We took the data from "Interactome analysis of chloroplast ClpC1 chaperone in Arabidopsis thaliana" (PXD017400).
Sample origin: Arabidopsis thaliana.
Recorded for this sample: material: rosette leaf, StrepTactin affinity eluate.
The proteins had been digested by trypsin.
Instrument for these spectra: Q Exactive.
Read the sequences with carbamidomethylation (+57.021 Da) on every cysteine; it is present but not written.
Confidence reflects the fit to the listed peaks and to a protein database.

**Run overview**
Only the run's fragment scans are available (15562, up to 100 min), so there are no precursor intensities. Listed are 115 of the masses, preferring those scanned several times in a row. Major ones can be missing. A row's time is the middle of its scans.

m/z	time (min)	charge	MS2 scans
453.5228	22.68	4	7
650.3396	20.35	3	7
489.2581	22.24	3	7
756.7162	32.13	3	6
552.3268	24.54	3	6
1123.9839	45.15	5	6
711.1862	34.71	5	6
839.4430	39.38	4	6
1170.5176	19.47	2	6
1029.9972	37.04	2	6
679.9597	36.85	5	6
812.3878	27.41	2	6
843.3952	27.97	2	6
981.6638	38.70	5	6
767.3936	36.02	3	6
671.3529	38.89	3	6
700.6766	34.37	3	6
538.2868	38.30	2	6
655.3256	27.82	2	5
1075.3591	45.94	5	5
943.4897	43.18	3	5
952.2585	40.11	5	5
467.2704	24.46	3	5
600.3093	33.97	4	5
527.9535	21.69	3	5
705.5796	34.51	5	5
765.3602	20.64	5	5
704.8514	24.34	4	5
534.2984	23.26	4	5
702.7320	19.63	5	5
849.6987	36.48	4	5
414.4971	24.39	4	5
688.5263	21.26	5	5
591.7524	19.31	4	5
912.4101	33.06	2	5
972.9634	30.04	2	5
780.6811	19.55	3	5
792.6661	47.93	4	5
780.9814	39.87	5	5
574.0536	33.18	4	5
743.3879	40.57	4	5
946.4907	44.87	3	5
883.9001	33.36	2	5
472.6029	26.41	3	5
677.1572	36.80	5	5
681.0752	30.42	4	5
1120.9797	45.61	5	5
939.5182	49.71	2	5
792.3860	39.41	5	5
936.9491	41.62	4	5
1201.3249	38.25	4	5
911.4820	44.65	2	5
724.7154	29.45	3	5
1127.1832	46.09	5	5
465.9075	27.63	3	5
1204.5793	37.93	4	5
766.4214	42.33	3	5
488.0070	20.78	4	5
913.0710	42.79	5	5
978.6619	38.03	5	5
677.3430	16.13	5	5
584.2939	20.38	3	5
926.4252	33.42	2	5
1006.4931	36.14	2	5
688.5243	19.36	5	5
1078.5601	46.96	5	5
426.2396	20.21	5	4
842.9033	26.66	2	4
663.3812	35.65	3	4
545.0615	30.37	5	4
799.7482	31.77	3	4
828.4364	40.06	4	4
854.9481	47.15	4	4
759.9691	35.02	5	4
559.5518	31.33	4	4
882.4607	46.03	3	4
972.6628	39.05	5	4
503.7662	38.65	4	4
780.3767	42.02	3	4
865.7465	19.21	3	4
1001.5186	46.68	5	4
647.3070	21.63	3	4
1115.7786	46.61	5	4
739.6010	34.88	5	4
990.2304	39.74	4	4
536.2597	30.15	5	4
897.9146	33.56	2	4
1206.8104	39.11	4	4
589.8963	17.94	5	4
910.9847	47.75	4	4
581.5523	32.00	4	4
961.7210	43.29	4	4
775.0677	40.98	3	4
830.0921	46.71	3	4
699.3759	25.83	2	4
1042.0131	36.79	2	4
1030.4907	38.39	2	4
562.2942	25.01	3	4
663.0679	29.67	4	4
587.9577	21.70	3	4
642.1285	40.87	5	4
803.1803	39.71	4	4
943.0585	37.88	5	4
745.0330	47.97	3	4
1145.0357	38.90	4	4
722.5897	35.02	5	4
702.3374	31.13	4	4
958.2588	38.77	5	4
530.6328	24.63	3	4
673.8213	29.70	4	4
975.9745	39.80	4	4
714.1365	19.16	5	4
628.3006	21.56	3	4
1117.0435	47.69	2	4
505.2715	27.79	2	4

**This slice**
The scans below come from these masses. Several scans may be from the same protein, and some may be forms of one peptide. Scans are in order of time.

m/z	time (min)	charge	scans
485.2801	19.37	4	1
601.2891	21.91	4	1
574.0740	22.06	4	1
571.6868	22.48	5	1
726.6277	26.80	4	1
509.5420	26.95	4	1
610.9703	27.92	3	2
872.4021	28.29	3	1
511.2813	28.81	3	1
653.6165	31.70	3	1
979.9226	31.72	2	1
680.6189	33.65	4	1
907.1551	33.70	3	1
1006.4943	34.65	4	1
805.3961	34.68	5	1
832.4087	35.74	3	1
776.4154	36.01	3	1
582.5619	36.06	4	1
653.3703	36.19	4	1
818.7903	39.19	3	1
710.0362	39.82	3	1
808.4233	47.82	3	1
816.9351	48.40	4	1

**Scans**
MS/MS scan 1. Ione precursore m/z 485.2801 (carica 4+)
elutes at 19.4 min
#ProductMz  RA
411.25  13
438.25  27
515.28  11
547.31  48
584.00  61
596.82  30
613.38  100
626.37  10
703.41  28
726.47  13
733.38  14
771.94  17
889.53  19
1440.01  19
Fragment matches: {"613.38": "y5", "726.47": "y6 +L", "889.53": "y7 +Y", "411.25": "y10+++ +TKL", "703.41": "y12++ +SS", "771.94": "y13++ +H", "547.31": "y14+++ +P", "515.28": "b5-H2O"}
Match: AVQPHSSTKLYLPKVNR [90%]
Source protein: ATP-dependent Clp protease proteolytic subunit-related protein 1, chloroplastic (CLPR1, Q9XJ35)

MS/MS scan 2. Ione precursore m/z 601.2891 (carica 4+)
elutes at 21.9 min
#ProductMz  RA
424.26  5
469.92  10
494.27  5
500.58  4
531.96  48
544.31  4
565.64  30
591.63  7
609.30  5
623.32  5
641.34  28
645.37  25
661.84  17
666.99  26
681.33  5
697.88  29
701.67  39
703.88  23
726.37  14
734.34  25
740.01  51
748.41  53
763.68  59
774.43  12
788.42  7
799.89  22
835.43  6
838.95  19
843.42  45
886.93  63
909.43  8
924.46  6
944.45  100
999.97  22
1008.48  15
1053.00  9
Fragment matches: {"645.37": "y6", "661.84": "y11++", "726.37": "y12++ +E", "799.89": "y13++ +F", "843.42": "y14++ +S", "886.93": "y15++ +S", "591.63": "y15+++", "944.45": "y16++ +D", "1008.48": "y17++ +Q", "701.67": "y18+++ +S", "740.01": "y19+++ +D", "763.68": "y20+++ +A", "999.97": "y17-NH3++"}
Match: IADSQDSSFEKRDYDGTLAQR [99%]
Source protein: ATP-dependent Clp protease proteolytic subunit-related protein 1, chloroplastic (CLPR1, Q9XJ35)

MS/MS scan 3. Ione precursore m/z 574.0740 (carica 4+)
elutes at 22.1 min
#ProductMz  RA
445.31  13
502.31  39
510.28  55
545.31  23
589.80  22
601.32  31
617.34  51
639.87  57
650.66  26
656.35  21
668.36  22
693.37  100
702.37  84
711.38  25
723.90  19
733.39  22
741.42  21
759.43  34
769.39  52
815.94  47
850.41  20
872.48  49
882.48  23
Fragment matches: {"445.31": "y4", "759.43": "y7 +EQG", "741.42": "y20+++", "769.39": "b7", "882.48": "b8 +I", "510.28": "b9++ +H", "617.34": "b11++ +LT", "711.38": "b13++ +TS", "702.37": "b13-H2O++"}
Match: AGRQVQEIHLTTSLEQGGIKK [90%]
Source protein: hypothetical protein (AT9943_LOCUS11870, A0A7G2ES73)

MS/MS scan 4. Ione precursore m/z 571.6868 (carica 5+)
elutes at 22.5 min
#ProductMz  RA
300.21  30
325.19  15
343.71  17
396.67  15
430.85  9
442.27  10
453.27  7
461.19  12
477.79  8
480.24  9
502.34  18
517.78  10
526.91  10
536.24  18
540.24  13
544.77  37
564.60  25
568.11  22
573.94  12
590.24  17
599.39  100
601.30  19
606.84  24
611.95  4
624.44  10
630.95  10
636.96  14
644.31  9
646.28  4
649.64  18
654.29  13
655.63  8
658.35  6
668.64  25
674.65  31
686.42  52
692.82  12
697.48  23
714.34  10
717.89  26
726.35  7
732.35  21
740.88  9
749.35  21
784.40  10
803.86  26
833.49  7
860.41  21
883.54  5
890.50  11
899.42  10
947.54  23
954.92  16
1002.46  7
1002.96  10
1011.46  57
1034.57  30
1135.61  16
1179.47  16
Fragment matches: {"502.34": "y4", "599.39": "y5 +P", "686.42": "y6 +S", "343.71": "y6++", "833.49": "y7 +F", "890.50": "y8 +G", "947.54": "y9 +G", "1034.57": "y10 +S", "517.78": "y10++", "1135.61": "y11 +T", "717.89": "y14++ +GEI", "540.24": "b5", "396.67": "b7++ +HD", "461.19": "b8++ +E", "1179.47": "b11 +SGN", "590.24": "b11++", "654.29": "b12++ +K", "803.86": "b15++ +IGE", "536.24": "b15+++", "860.41": "b16++ +I", "573.94": "b16+++", "655.63": "b19+++ +TSG", "1011.46": "b20++ +G", "674.65": "b20+++", "1002.46": "b20-H2O++", "1002.96": "b20-NH3++"}
Match: SHSEVHDESGNKIGEITSGGFSPNLKK [99%]
Source protein: Aminomethyltransferase, mitochondrial (GDCST, O65396)

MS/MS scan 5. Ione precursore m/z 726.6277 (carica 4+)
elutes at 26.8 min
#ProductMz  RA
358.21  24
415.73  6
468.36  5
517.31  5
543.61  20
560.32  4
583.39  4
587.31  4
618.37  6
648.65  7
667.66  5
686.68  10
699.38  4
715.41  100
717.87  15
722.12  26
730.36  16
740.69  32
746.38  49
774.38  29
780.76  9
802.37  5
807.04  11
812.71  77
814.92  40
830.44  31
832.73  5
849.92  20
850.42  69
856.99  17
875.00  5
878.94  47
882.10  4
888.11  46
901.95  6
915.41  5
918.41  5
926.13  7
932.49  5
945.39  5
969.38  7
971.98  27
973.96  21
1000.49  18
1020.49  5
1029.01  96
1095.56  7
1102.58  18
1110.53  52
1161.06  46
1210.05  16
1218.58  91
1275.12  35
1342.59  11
Fragment matches: {"517.31": "y4", "715.41": "y6 +PT", "358.21": "y6++", "830.44": "y7 +D", "415.73": "y7++", "1102.58": "y10 +SGK", "717.87": "y14++", "746.38": "y15++ +G", "814.92": "y16++ +H", "543.61": "y16+++", "878.94": "y18++ +GA", "971.98": "y19++ +W", "1000.49": "y20++ +G", "1029.01": "y21++ +G", "1110.53": "y22++ +Y", "740.69": "y22+++", "1161.06": "y23++ +T", "774.38": "y23+++", "1218.58": "y24++ +D", "812.71": "y24+++", "1275.12": "y25++ +I", "888.11": "y26+++ +I", "468.36": "b4", "583.39": "b5 +D", "730.36": "b22+++", "1020.49": "y21-NH3++", "1210.05": "y24-NH3++", "722.12": "p-H2O++++"}
Match: KIIIDTYGGWGAHGGGAFSGKDPTKVDR [99%]
Source protein: S-adenosylmethionine synthase 3 (METK3, Q9SJL8) (or a close relative)

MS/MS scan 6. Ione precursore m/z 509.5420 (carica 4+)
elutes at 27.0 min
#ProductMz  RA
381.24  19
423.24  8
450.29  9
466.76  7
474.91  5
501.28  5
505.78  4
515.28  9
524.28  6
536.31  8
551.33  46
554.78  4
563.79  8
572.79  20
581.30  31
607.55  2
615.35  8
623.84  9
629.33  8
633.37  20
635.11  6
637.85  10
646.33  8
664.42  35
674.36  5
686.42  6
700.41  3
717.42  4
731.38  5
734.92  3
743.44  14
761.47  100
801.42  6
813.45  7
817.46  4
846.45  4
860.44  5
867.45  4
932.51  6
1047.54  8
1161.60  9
Fragment matches: {"450.29": "y3 +FRK", "551.33": "y4 +T", "664.42": "y5 +L", "761.47": "y6 +P", "381.24": "y6++", "813.45": "b7", "1047.54": "b9 +FS", "524.28": "b9++", "1161.60": "b10 +N", "581.30": "b10++", "637.85": "b11++ +L", "515.28": "b9-H2O++", "572.79": "b10-NH3++", "629.33": "b11-NH3++"}
Match: KVNKVEDFSNLPLTFRK [90%]
Source protein: Radical SAM superfamily protein (At2g39670, F4IVY6)

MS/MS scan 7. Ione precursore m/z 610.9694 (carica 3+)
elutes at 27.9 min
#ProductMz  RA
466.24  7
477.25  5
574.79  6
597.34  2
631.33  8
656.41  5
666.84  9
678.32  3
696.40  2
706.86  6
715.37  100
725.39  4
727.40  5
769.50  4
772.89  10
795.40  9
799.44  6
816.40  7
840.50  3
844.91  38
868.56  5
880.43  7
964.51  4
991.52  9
Fragment matches: {"466.24": "y4", "678.32": "y6 +PD", "574.79": "y9++ +WQR", "631.33": "y10++ +L", "666.84": "y11++ +A", "715.37": "y12++ +P", "772.89": "y13++ +D", "816.40": "y14++ +S", "844.91": "y15++ +G", "880.43": "y16++ +A", "706.86": "y12-NH3++"}
Match: AAGSDPALWQRPDSFGR [99%]
Source protein: Tryptophan synthase beta chain 1, chloroplastic (TSB1, P14671)

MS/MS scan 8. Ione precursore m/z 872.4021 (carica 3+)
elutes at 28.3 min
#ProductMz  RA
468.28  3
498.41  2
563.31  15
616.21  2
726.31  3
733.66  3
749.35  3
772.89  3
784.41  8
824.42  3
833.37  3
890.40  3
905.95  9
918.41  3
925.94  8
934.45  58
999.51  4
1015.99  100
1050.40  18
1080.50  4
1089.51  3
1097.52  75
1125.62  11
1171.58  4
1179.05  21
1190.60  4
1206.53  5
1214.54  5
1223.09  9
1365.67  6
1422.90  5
Fragment matches: {"1125.62": "y10", "563.31": "y10++", "784.41": "y14++", "905.95": "y16++ +NE", "934.45": "y17++ +G", "1015.99": "y18++ +Y", "1097.52": "y19++ +Y", "1179.05": "y20++ +Y", "925.94": "y17-NH3++"}
Match: GNSYYYGNENNVDGLNELNRGPR [90%]
Source protein: YTH domain-containing protein ECT2 (ECT2, Q9LJE5)

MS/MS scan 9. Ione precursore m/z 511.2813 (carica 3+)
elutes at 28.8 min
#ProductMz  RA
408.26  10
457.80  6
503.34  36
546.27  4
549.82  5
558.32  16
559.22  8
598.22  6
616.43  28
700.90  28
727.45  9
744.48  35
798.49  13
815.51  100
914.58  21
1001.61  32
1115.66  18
Fragment matches: {"503.34": "y4", "744.48": "y6 +QI", "815.51": "y7 +A", "408.26": "y7++", "914.58": "y8 +V", "457.80": "y8++", "1001.61": "y9 +S", "1115.66": "y10 +N", "558.32": "y10++", "700.90": "y13++ +GDL", "727.45": "y6-NH3", "798.49": "y7-NH3", "549.82": "y10-NH3++"}
Match: MGDLNSVAQISKLR [99%]
Source protein: UV-B-induced protein At3g17800, chloroplastic (At3g17800, Q9LVJ0)

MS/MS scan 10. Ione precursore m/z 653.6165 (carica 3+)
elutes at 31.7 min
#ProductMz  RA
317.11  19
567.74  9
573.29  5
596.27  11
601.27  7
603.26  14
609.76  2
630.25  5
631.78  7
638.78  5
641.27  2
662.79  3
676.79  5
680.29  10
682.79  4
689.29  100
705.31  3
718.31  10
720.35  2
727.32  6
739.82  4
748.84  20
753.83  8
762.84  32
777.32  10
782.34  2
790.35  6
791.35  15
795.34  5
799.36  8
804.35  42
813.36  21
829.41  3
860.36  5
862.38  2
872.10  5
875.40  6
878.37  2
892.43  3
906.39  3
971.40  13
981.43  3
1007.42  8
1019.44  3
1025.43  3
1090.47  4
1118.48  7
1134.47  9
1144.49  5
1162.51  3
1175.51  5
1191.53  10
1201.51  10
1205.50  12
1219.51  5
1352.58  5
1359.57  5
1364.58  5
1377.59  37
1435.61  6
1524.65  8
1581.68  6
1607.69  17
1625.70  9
Fragment matches: {"601.27": "b6", "1191.53": "b11", "596.27": "b11++", "631.78": "b12++ +A", "1377.59": "b13 +D", "689.29": "b13++", "1524.65": "b14 +F", "762.84": "b14++", "1625.70": "b15 +T", "813.36": "b15++", "906.39": "b16++ +W", "739.82": "y12-NH3++", "1359.57": "b13-H2O", "680.29": "b13-H2O++", "753.83": "b14-H2O++", "1607.69": "b15-H2O", "804.35": "b15-H2O++"}
Match: TAAYGHFGRDDADFTWE [75%]
Source protein: S-adenosylmethionine synthase 4 (METK4, Q9LUT2), if the peptide is right

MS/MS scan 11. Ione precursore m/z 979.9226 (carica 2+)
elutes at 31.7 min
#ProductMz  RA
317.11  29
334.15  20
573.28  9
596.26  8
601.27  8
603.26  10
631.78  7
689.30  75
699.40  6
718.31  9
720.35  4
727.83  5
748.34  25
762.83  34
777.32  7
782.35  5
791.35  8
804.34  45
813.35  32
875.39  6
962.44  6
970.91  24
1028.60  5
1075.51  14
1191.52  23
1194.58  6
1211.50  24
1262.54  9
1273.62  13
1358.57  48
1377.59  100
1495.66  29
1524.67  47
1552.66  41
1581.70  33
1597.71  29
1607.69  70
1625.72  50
Fragment matches: {"1211.50": "y10", "1358.57": "y11 +F", "1552.66": "y13 +GH", "601.27": "b6", "748.34": "b7 +F", "1191.52": "b11", "596.26": "b11++", "1262.54": "b12 +A", "631.78": "b12++", "1377.59": "b13 +D", "689.30": "b13++", "1524.67": "b14 +F", "762.83": "b14++", "1625.72": "b15 +T", "813.35": "b15++", "1607.69": "b15-H2O", "804.34": "b15-H2O++", "573.28": "a6", "720.35": "a7", "1597.71": "a15", "970.91": "p-H2O++"}
Match: TAAYGHFGRDDADFTWE [99%]
Source protein: S-adenosylmethionine synthase 4 (METK4, Q9LUT2)

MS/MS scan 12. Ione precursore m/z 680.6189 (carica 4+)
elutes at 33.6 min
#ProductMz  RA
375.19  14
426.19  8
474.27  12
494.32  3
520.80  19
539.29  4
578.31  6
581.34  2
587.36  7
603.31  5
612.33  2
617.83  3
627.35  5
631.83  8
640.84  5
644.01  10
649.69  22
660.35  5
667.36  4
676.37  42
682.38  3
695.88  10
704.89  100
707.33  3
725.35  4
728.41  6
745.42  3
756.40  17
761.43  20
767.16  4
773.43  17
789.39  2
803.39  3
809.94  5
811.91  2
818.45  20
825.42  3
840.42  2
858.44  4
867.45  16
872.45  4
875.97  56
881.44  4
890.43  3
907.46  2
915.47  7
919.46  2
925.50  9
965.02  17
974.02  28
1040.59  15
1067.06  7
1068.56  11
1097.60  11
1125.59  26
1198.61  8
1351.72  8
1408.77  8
Fragment matches: {"494.32": "y4", "581.34": "y5 +S", "682.38": "y6 +T", "1040.59": "y9 +TRT", "520.80": "y9++", "578.31": "y10++ +D", "1351.72": "y12 +PV", "676.37": "y12++", "1408.77": "y13 +G", "704.89": "y13++", "761.43": "y14++ +L", "818.45": "y15++ +N", "875.97": "y16++ +D", "925.50": "y17++ +V", "974.02": "y18++ +P", "649.69": "y18+++", "1067.06": "y20++ +GE", "474.27": "b4", "587.36": "b5 +L", "773.43": "b7 +GE", "1198.61": "b11", "858.44": "b24+++", "667.36": "y12-H2O++", "695.88": "y13-H2O++", "809.94": "y15-NH3++", "867.45": "y16-NH3++", "965.02": "y18-H2O++", "627.35": "b6-NH3", "756.40": "b7-NH3", "745.42": "a7", "539.29": "internal-PVDNL"}
Match: IFNVLGEPVDNLGPVDTRTTSPIHK [99%]
Source protein: ATP synthase subunit beta, chloroplastic (atpB, P19366)

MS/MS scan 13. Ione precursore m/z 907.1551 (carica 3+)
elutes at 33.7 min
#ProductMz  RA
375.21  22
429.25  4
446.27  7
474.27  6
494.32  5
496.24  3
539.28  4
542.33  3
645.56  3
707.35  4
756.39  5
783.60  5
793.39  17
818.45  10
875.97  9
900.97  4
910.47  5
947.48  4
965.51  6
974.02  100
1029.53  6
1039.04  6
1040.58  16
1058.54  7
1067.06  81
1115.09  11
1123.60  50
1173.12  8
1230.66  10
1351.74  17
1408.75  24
Same neutral mass as scan 12, in a different charge state and at about the same time. Shared peaks include that scan's y4, y9, y12, y13, y15++, y16++, y18++ and y20++.
Fragment matches: {"494.32": "y4", "1040.58": "y9", "1351.74": "y12 +PVD", "1408.75": "y13 +G", "818.45": "y15++ +NL", "875.97": "y16++ +D", "974.02": "y18++ +PV", "1067.06": "y20++ +GE", "1123.60": "y21++ +L", "1173.12": "y22++ +V", "375.21": "b3 +IFN", "474.27": "b4 +V", "965.51": "y18-NH3++", "1029.53": "y19-H2O++", "1058.54": "y20-NH3++", "1115.09": "y21-NH3++", "756.39": "b7-NH3", "539.28": "internal-PVDNL"}
Match: IFNVLGEPVDNLGPVDTRTTSPIHK [90%]
Source protein: ATP synthase subunit beta, chloroplastic (atpB, P19366)

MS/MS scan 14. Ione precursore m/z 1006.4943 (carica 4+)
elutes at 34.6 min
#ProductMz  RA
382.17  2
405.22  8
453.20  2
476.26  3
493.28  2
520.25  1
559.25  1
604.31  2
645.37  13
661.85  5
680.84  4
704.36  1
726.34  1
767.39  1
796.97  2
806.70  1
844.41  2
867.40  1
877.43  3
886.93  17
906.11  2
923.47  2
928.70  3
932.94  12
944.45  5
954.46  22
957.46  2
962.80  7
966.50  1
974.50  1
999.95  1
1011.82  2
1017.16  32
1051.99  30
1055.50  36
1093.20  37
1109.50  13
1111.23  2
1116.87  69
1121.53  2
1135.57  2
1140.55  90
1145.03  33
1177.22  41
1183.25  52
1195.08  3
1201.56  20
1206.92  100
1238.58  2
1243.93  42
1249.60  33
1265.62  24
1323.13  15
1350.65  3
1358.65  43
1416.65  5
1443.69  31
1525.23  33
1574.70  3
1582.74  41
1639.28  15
Compared with scan 2, this peptide measures about 1620.82 Da heavier. Shared peaks include that scan's y6, y11++, y15++ and y16++.
Fragment matches: {"645.37": "y6", "923.47": "y8 +YD", "661.85": "y11++ +KRD", "886.93": "y15++", "944.45": "y16++ +D", "1051.99": "y18++ +SQ", "1109.50": "y19++ +D", "1145.03": "y20++ +A", "1201.56": "y21++ +I", "1265.62": "y22++ +K", "1323.13": "y23++ +D", "1358.65": "y24++ +A", "906.11": "y24+++", "1443.69": "y26++ +GI", "962.80": "y26+++", "1525.23": "y27++ +Y", "1017.16": "y27+++", "1582.74": "y28++ +D", "1055.50": "y28+++", "1639.28": "y29++ +I", "1093.20": "y29+++", "1116.87": "y30+++ +A", "1140.55": "y31+++ +A", "1183.25": "y32+++ +Q", "1206.92": "y33+++ +A", "1249.60": "y34+++ +Q", "604.31": "b5", "974.50": "b9", "957.46": "b9-NH3"}
Match: YLQAQAAIDYGIADKIADSQDSSFEKRDYDGTLAQR [99%]
Source protein: ATP-dependent Clp protease proteolytic subunit-related protein 1, chloroplastic (CLPR1, Q9XJ35)

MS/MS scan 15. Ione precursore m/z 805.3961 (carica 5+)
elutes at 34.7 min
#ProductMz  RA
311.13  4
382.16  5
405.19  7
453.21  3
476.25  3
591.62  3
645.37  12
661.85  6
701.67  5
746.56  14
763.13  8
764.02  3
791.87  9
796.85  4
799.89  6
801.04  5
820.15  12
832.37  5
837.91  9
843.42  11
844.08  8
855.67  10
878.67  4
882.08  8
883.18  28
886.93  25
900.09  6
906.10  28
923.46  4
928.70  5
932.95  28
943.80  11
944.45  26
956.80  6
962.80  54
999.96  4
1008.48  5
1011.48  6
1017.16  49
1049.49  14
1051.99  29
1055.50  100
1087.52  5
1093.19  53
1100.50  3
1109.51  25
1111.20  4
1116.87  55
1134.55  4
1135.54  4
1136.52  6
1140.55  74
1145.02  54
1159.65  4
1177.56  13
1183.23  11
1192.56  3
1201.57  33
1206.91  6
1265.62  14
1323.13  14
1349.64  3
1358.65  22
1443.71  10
Same neutral mass as scan 14, in a different charge state and at about the same time. Shared peaks include that scan's y26+++, y27+++, y28+++, y29+++, y30+++, y31+++, y32+++ and y33+++.
Fragment matches: {"645.37": "y6", "923.46": "y8 +YD", "661.85": "y11++ +KRD", "799.89": "y13++ +FE", "843.42": "y14++ +S", "886.93": "y15++ +S", "591.62": "y15+++", "944.45": "y16++ +D", "1008.48": "y17++ +Q", "1051.99": "y18++ +S", "701.67": "y18+++", "1109.51": "y19++ +D", "1145.02": "y20++ +A", "1201.57": "y21++ +I", "1265.62": "y22++ +K", "844.08": "y22+++", "1323.13": "y23++ +D", "1358.65": "y24++ +A", "906.10": "y24+++", "1443.71": "y26++ +GI", "962.80": "y26+++", "1017.16": "y27+++ +Y", "1055.50": "y28+++ +D", "1093.19": "y29+++ +I", "1116.87": "y30+++ +A", "1140.55": "y31+++ +A", "1183.23": "y32+++ +Q", "1206.91": "y33+++ +A", "476.25": "b4", "943.80": "b26+++", "999.96": "y17-NH3++", "1100.50": "y19-H2O++", "1136.52": "y20-NH3++", "1192.56": "y21-H2O++", "1349.64": "y24-H2O++", "1177.56": "b11-NH3"}
Match: YLQAQAAIDYGIADKIADSQDSSFEKRDYDGTLAQR [99%]
Source protein: ATP-dependent Clp protease proteolytic subunit-related protein 1, chloroplastic (CLPR1, Q9XJ35)

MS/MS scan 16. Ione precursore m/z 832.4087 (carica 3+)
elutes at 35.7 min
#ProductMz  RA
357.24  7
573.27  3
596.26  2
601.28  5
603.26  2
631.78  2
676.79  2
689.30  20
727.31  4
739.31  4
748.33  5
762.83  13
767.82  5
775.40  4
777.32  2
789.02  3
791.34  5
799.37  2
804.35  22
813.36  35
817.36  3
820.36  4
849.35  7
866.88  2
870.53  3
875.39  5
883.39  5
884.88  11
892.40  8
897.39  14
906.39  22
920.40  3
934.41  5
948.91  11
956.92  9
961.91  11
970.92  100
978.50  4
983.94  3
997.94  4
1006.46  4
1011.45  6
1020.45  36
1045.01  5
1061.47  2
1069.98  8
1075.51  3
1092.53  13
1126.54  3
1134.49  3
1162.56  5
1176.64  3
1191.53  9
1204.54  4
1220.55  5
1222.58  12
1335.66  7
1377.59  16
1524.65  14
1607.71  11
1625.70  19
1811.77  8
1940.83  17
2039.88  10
Relative to scan 11, the neutral mass is about 536.37 Da heavier. Shared peaks include scan 11's b11++, b12++, b13, b13++, b14, b14++, b15 and b15++.
Fragment matches: {"357.24": "y3 +KPL", "1045.01": "y18++", "1126.54": "y19++ +Y", "601.28": "b6", "748.33": "b7 +F", "1191.53": "b11", "596.26": "b11++", "631.78": "b12++ +A", "1377.59": "b13 +D", "689.30": "b13++", "1524.65": "b14 +F", "762.83": "b14++", "1625.70": "b15 +T", "813.36": "b15++", "1811.77": "b16 +W", "906.39": "b16++", "1940.83": "b17 +E", "970.92": "b17++", "2039.88": "b18 +V", "1020.45": "b18++", "1069.98": "b19++ +V", "1607.71": "b15-H2O", "804.35": "b15-H2O++", "897.39": "b16-H2O++", "961.91": "b17-H2O++", "1011.45": "b18-H2O++", "1061.47": "b19-NH3++"}
Match: TAAYGHFGRDDADFTWEVVKPL [99%]
Source protein: S-adenosylmethionine synthase 4 (METK4, Q9LUT2)

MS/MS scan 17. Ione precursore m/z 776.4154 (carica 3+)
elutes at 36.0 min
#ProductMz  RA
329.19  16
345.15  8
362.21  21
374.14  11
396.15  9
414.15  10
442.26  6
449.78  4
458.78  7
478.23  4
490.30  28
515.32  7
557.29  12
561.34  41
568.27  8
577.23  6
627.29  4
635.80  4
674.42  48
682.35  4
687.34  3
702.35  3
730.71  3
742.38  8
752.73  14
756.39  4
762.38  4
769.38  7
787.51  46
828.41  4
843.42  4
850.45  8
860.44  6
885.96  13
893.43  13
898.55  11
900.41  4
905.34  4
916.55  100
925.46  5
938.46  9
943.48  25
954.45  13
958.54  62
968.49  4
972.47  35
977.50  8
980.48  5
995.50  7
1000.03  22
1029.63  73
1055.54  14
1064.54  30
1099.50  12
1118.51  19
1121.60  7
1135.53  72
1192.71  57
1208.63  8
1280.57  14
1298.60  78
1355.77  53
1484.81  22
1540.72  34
Fragment matches: {"362.21": "y4", "490.30": "y5 +K", "561.34": "y6 +A", "674.42": "y7 +L", "787.51": "y8 +L", "916.55": "y9 +E", "458.78": "y9++", "1029.63": "y10 +I", "515.32": "y10++", "1192.71": "y11 +Y", "1355.77": "y12 +Y", "1484.81": "y13 +E", "850.45": "y15++ +NT", "885.96": "y16++ +A", "943.48": "y17++ +D", "1000.03": "y18++ +L", "1064.54": "y19++ +E", "329.19": "b3 +AKE", "442.26": "b4 +L", "557.29": "b5 +D", "742.38": "b7 +AN", "843.42": "b8 +T", "972.47": "b9 +E", "1135.53": "b10 +Y", "568.27": "b10++", "1298.60": "b11 +Y", "1540.72": "b13 +IE", "898.55": "y9-H2O", "449.78": "y9-H2O++", "1055.54": "y19-H2O++", "954.45": "b9-H2O", "1118.51": "b10-NH3", "1280.57": "b11-H2O"}
Match: AKELDANTEYYIELLAKGTGK [99%]
Source protein: ATP-dependent Clp protease proteolytic subunit-related protein 1, chloroplastic (CLPR1, Q9XJ35)

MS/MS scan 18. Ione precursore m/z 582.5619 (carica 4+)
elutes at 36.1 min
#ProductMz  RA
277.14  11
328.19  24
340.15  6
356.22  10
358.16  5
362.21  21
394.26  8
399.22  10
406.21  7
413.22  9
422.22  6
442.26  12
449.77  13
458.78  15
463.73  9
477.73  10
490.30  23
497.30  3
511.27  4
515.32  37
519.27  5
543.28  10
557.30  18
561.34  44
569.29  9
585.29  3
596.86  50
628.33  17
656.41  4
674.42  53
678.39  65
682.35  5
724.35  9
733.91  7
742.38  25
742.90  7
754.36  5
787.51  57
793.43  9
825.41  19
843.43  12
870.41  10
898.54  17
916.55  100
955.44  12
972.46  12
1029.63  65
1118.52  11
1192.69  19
Same neutral mass as scan 17, in a different charge state and at about the same time. Recurring here: scan 17's y6, y7, y8, y9, y9++, y10, y10++ and y11.
Fragment matches: {"362.21": "y4", "490.30": "y5 +K", "561.34": "y6 +A", "674.42": "y7 +L", "787.51": "y8 +L", "394.26": "y8++", "916.55": "y9 +E", "458.78": "y9++", "1029.63": "y10 +I", "515.32": "y10++", "1192.69": "y11 +Y", "596.86": "y11++", "678.39": "y12++ +Y", "742.90": "y13++ +E", "793.43": "y14++ +T", "442.26": "b4", "557.30": "b5 +D", "628.33": "b6 +A", "742.38": "b7 +N", "843.43": "b8 +T", "422.22": "b8++", "972.46": "b9 +E", "656.41": "y7-H2O", "898.54": "y9-H2O", "449.77": "y9-H2O++", "733.91": "y13-H2O++", "724.35": "b7-H2O", "825.41": "b8-H2O", "413.22": "b8-H2O++", "955.44": "b9-NH3", "477.73": "b9-H2O++", "1118.52": "b10-NH3", "356.22": "internal-IEL", "358.16": "internal-ELD"}
Match: AKELDANTEYYIELLAKGTGK [99%]
Source protein: ATP-dependent Clp protease proteolytic subunit-related protein 1, chloroplastic (CLPR1, Q9XJ35)

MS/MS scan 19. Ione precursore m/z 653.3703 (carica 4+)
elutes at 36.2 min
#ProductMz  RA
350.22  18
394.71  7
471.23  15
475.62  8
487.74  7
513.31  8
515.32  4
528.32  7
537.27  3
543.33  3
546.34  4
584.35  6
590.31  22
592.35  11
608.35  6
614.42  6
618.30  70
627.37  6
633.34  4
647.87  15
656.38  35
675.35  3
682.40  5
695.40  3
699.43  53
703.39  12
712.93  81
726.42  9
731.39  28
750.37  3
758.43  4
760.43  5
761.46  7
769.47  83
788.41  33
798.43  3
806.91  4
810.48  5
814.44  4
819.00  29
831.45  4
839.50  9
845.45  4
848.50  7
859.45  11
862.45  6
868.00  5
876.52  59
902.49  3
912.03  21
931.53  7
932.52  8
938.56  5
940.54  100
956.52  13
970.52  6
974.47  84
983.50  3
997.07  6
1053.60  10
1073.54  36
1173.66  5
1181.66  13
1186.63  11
Fragment matches: {"699.43": "y6", "350.22": "y6++", "814.44": "y7 +D", "528.32": "y9++ +LK", "592.35": "y10++ +Q", "656.38": "y11++ +Q", "712.93": "y12++ +L", "475.62": "y12+++", "769.47": "y13++ +I", "513.31": "y13+++", "819.00": "y14++ +V", "546.34": "y14+++", "876.52": "y15++ +D", "912.03": "y16++ +A", "608.35": "y16+++", "940.54": "y17++ +G", "627.37": "y17+++", "997.07": "y18++ +L", "471.23": "b5", "618.30": "b6 +F", "731.39": "b7 +L", "788.41": "b8 +G", "394.71": "b8++", "859.45": "b9 +A", "974.47": "b10 +D", "487.74": "b10++", "1073.54": "b11 +V", "537.27": "b11++", "1186.63": "b12 +I", "956.52": "b18++", "682.40": "y6-NH3", "647.87": "y11-NH3++", "810.48": "y14-NH3++", "868.00": "y15-NH3++", "931.53": "y17-H2O++", "703.39": "a7", "831.45": "a9"}
Match: RAEGGFLGADVILQQLKDGPTIRR [99%]
Source protein: Aminomethyltransferase, mitochondrial (GDCST, O65396)

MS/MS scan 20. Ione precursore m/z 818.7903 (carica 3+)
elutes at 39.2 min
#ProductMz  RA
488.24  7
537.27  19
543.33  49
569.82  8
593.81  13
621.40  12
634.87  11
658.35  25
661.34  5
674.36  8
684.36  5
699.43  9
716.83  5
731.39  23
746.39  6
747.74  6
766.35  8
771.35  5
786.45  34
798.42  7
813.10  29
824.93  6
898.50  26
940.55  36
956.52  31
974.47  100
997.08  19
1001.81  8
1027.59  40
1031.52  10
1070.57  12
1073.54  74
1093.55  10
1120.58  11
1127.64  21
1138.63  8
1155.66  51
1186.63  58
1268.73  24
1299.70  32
Compared with scan 19, this peptide measures about 156.10 Da lighter. The peaks in common include that scan's b7, b10, b11, b11++, b12 and b18++. Moved by the same mass, divided by the ion's charge: that scan's y6 to 543.33 (y5 here), y7 to 658.35 (y6 here), y12++ to 634.87 (y11++ here).
Fragment matches: {"543.33": "y5", "658.35": "y6 +D", "786.45": "y7 +K", "1027.59": "y9 +QL", "1155.66": "y10 +Q", "1268.73": "y11 +L", "634.87": "y11++", "731.39": "b7", "974.47": "b10 +GAD", "1073.54": "b11 +V", "537.27": "b11++", "1186.63": "b12 +I", "593.81": "b12++", "1299.70": "b13 +L", "956.52": "b18++", "1138.63": "y10-NH3", "569.82": "y10-NH3++", "813.10": "p-NH3+++"}
Match: RAEGGFLGADVILQQLKDGPTIR [90%]
Source protein: Aminomethyltransferase, mitochondrial (GDCST, O65396)

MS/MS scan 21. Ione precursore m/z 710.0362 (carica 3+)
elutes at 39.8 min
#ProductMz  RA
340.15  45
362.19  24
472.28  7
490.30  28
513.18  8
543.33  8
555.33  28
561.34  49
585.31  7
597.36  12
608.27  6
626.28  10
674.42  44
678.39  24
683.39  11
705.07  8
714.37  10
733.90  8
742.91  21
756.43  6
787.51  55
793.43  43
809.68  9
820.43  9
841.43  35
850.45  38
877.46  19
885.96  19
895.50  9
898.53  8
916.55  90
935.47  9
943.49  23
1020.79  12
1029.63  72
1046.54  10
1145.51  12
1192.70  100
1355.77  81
Compared with scan 18, this peptide measures about 199.13 Da lighter. The peaks in common include that scan's y7, y8, y9, y10, y11, y12++, y13++ and y14++.
Fragment matches: {"490.30": "y5", "561.34": "y6 +A", "674.42": "y7 +L", "787.51": "y8 +L", "916.55": "y9 +E", "1029.63": "y10 +I", "1192.70": "y11 +Y", "1355.77": "y12 +Y", "678.39": "y12++", "742.91": "y13++ +E", "793.43": "y14++ +T", "850.45": "y15++ +N", "885.96": "y16++ +A", "943.49": "y17++ +D", "543.33": "y6-H2O", "898.53": "y9-H2O", "733.90": "y13-H2O++", "841.43": "y15-H2O++", "877.46": "y16-NH3++", "340.15": "b3-H2O", "626.28": "b6-H2O"}
Match: ELDANTEYYIELLAKGTGK [99%]
Source protein: ATP-dependent Clp protease proteolytic subunit-related protein 1, chloroplastic (CLPR1, Q9XJ35)

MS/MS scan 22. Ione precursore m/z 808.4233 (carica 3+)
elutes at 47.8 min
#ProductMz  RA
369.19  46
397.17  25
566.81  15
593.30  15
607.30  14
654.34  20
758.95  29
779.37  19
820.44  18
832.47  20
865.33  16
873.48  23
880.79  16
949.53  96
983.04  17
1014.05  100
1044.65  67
Fragment matches: {"1044.65": "y10", "758.95": "y14++", "832.47": "y15++ +F", "949.53": "y17++ +SF", "1014.05": "y18++ +E", "397.17": "b4", "779.37": "b14-H2O++"}
Match: [Gln->pyro-Glu]-QADVESFFSQEKPVYVILAAAK [60%]
Source protein: GDP-L-fucose synthase 1 (GER1, O49213), if the peptide is right

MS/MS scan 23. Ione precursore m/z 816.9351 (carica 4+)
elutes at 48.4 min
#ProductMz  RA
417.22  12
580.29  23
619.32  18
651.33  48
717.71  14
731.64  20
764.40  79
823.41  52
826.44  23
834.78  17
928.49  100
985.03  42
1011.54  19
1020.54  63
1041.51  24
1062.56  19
Fragment matches: {"417.22": "y3 +RQN", "580.29": "y4 +Y", "651.33": "y5 +A", "764.40": "y6 +I", "1041.51": "y8 +NY", "826.44": "b7", "823.41": "b15++", "928.49": "b17++ +PL", "619.32": "b17+++", "985.03": "b18++ +L", "1020.54": "b19++ +A", "1011.54": "b19-H2O++"}
Match: EARDQLLGFDSDKVAPLLALANYIAYRQN [90%]
Source protein: Heterodimeric geranylgeranyl pyrophosphate synthase large subunit 1, chloroplastic (GGPPS1, P34802)

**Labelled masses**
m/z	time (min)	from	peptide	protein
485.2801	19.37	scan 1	AVQPHSSTKLYLPKVNR	CLPR1
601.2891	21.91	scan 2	IADSQDSSFEKRDYDGTLAQR	CLPR1
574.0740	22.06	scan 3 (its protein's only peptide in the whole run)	AGRQVQEIHLTTSLEQGGIKK	hypothetical protein (A0A7G2ES73) (rests on one peptide)
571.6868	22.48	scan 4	SHSEVHDESGNKIGEITSGGFSPNLKK	GDCST
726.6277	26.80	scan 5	KIIIDTYGGWGAHGGGAFSGKDPTKVDR	METK3 (or a close relative)
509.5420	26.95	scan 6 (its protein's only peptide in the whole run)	KVNKVEDFSNLPLTFRK	Radical SAM superfamily protein (F4IVY6) (rests on one peptide)
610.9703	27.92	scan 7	AAGSDPALWQRPDSFGR	TSB1
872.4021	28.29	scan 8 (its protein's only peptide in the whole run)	GNSYYYGNENNVDGLNELNRGPR	ECT2 (rests on one peptide)
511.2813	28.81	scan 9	MGDLNSVAQISKLR	At3g17800
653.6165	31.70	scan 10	TAAYGHFGRDDADFTWE (uncertain)	METK4, if the peptide is right
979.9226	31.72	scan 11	TAAYGHFGRDDADFTWE	METK4
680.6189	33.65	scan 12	IFNVLGEPVDNLGPVDTRTTSPIHK	atpB
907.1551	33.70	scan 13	IFNVLGEPVDNLGPVDTRTTSPIHK	atpB
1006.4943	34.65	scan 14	YLQAQAAIDYGIADKIADSQDSSFEKRDYDGTLAQR	CLPR1
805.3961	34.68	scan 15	YLQAQAAIDYGIADKIADSQDSSFEKRDYDGTLAQR	CLPR1
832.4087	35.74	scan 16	TAAYGHFGRDDADFTWEVVKPL	METK4
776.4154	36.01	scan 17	AKELDANTEYYIELLAKGTGK	CLPR1
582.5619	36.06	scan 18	AKELDANTEYYIELLAKGTGK	CLPR1
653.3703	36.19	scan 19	RAEGGFLGADVILQQLKDGPTIRR	GDCST
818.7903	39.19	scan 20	RAEGGFLGADVILQQLKDGPTIR	GDCST
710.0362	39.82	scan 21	ELDANTEYYIELLAKGTGK	CLPR1
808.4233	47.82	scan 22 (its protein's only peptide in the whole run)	[Gln->pyro-Glu]-QADVESFFSQEKPVYVILAAAK (uncertain)	GER1, if the peptide is right (rests on one peptide)
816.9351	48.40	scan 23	EARDQLLGFDSDKVAPLLALANYIAYRQN	GGPPS1

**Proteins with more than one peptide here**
- Scans 1, 2, 14, 15, 17, 18 and 21: 5 peptides of ATP-dependent Clp protease proteolytic subunit-related protein 1, chloroplastic (CLPR1, Q9XJ35). These scans cover residues 274-290, 302-322 and 336-371 of its 387 residues.
- Scans 4, 19 and 20: 3 peptides of Aminomethyltransferase, mitochondrial (GDCST, O65396). These scans cover residues 302-325 and 337-363 of its 408 residues.
- Scans 11 and 16: 2 peptides of S-adenosylmethionine synthase 4 (METK4, Q9LUT2). These scans cover residues 365-386 of its 393 residues. Scan 10 may belong here too.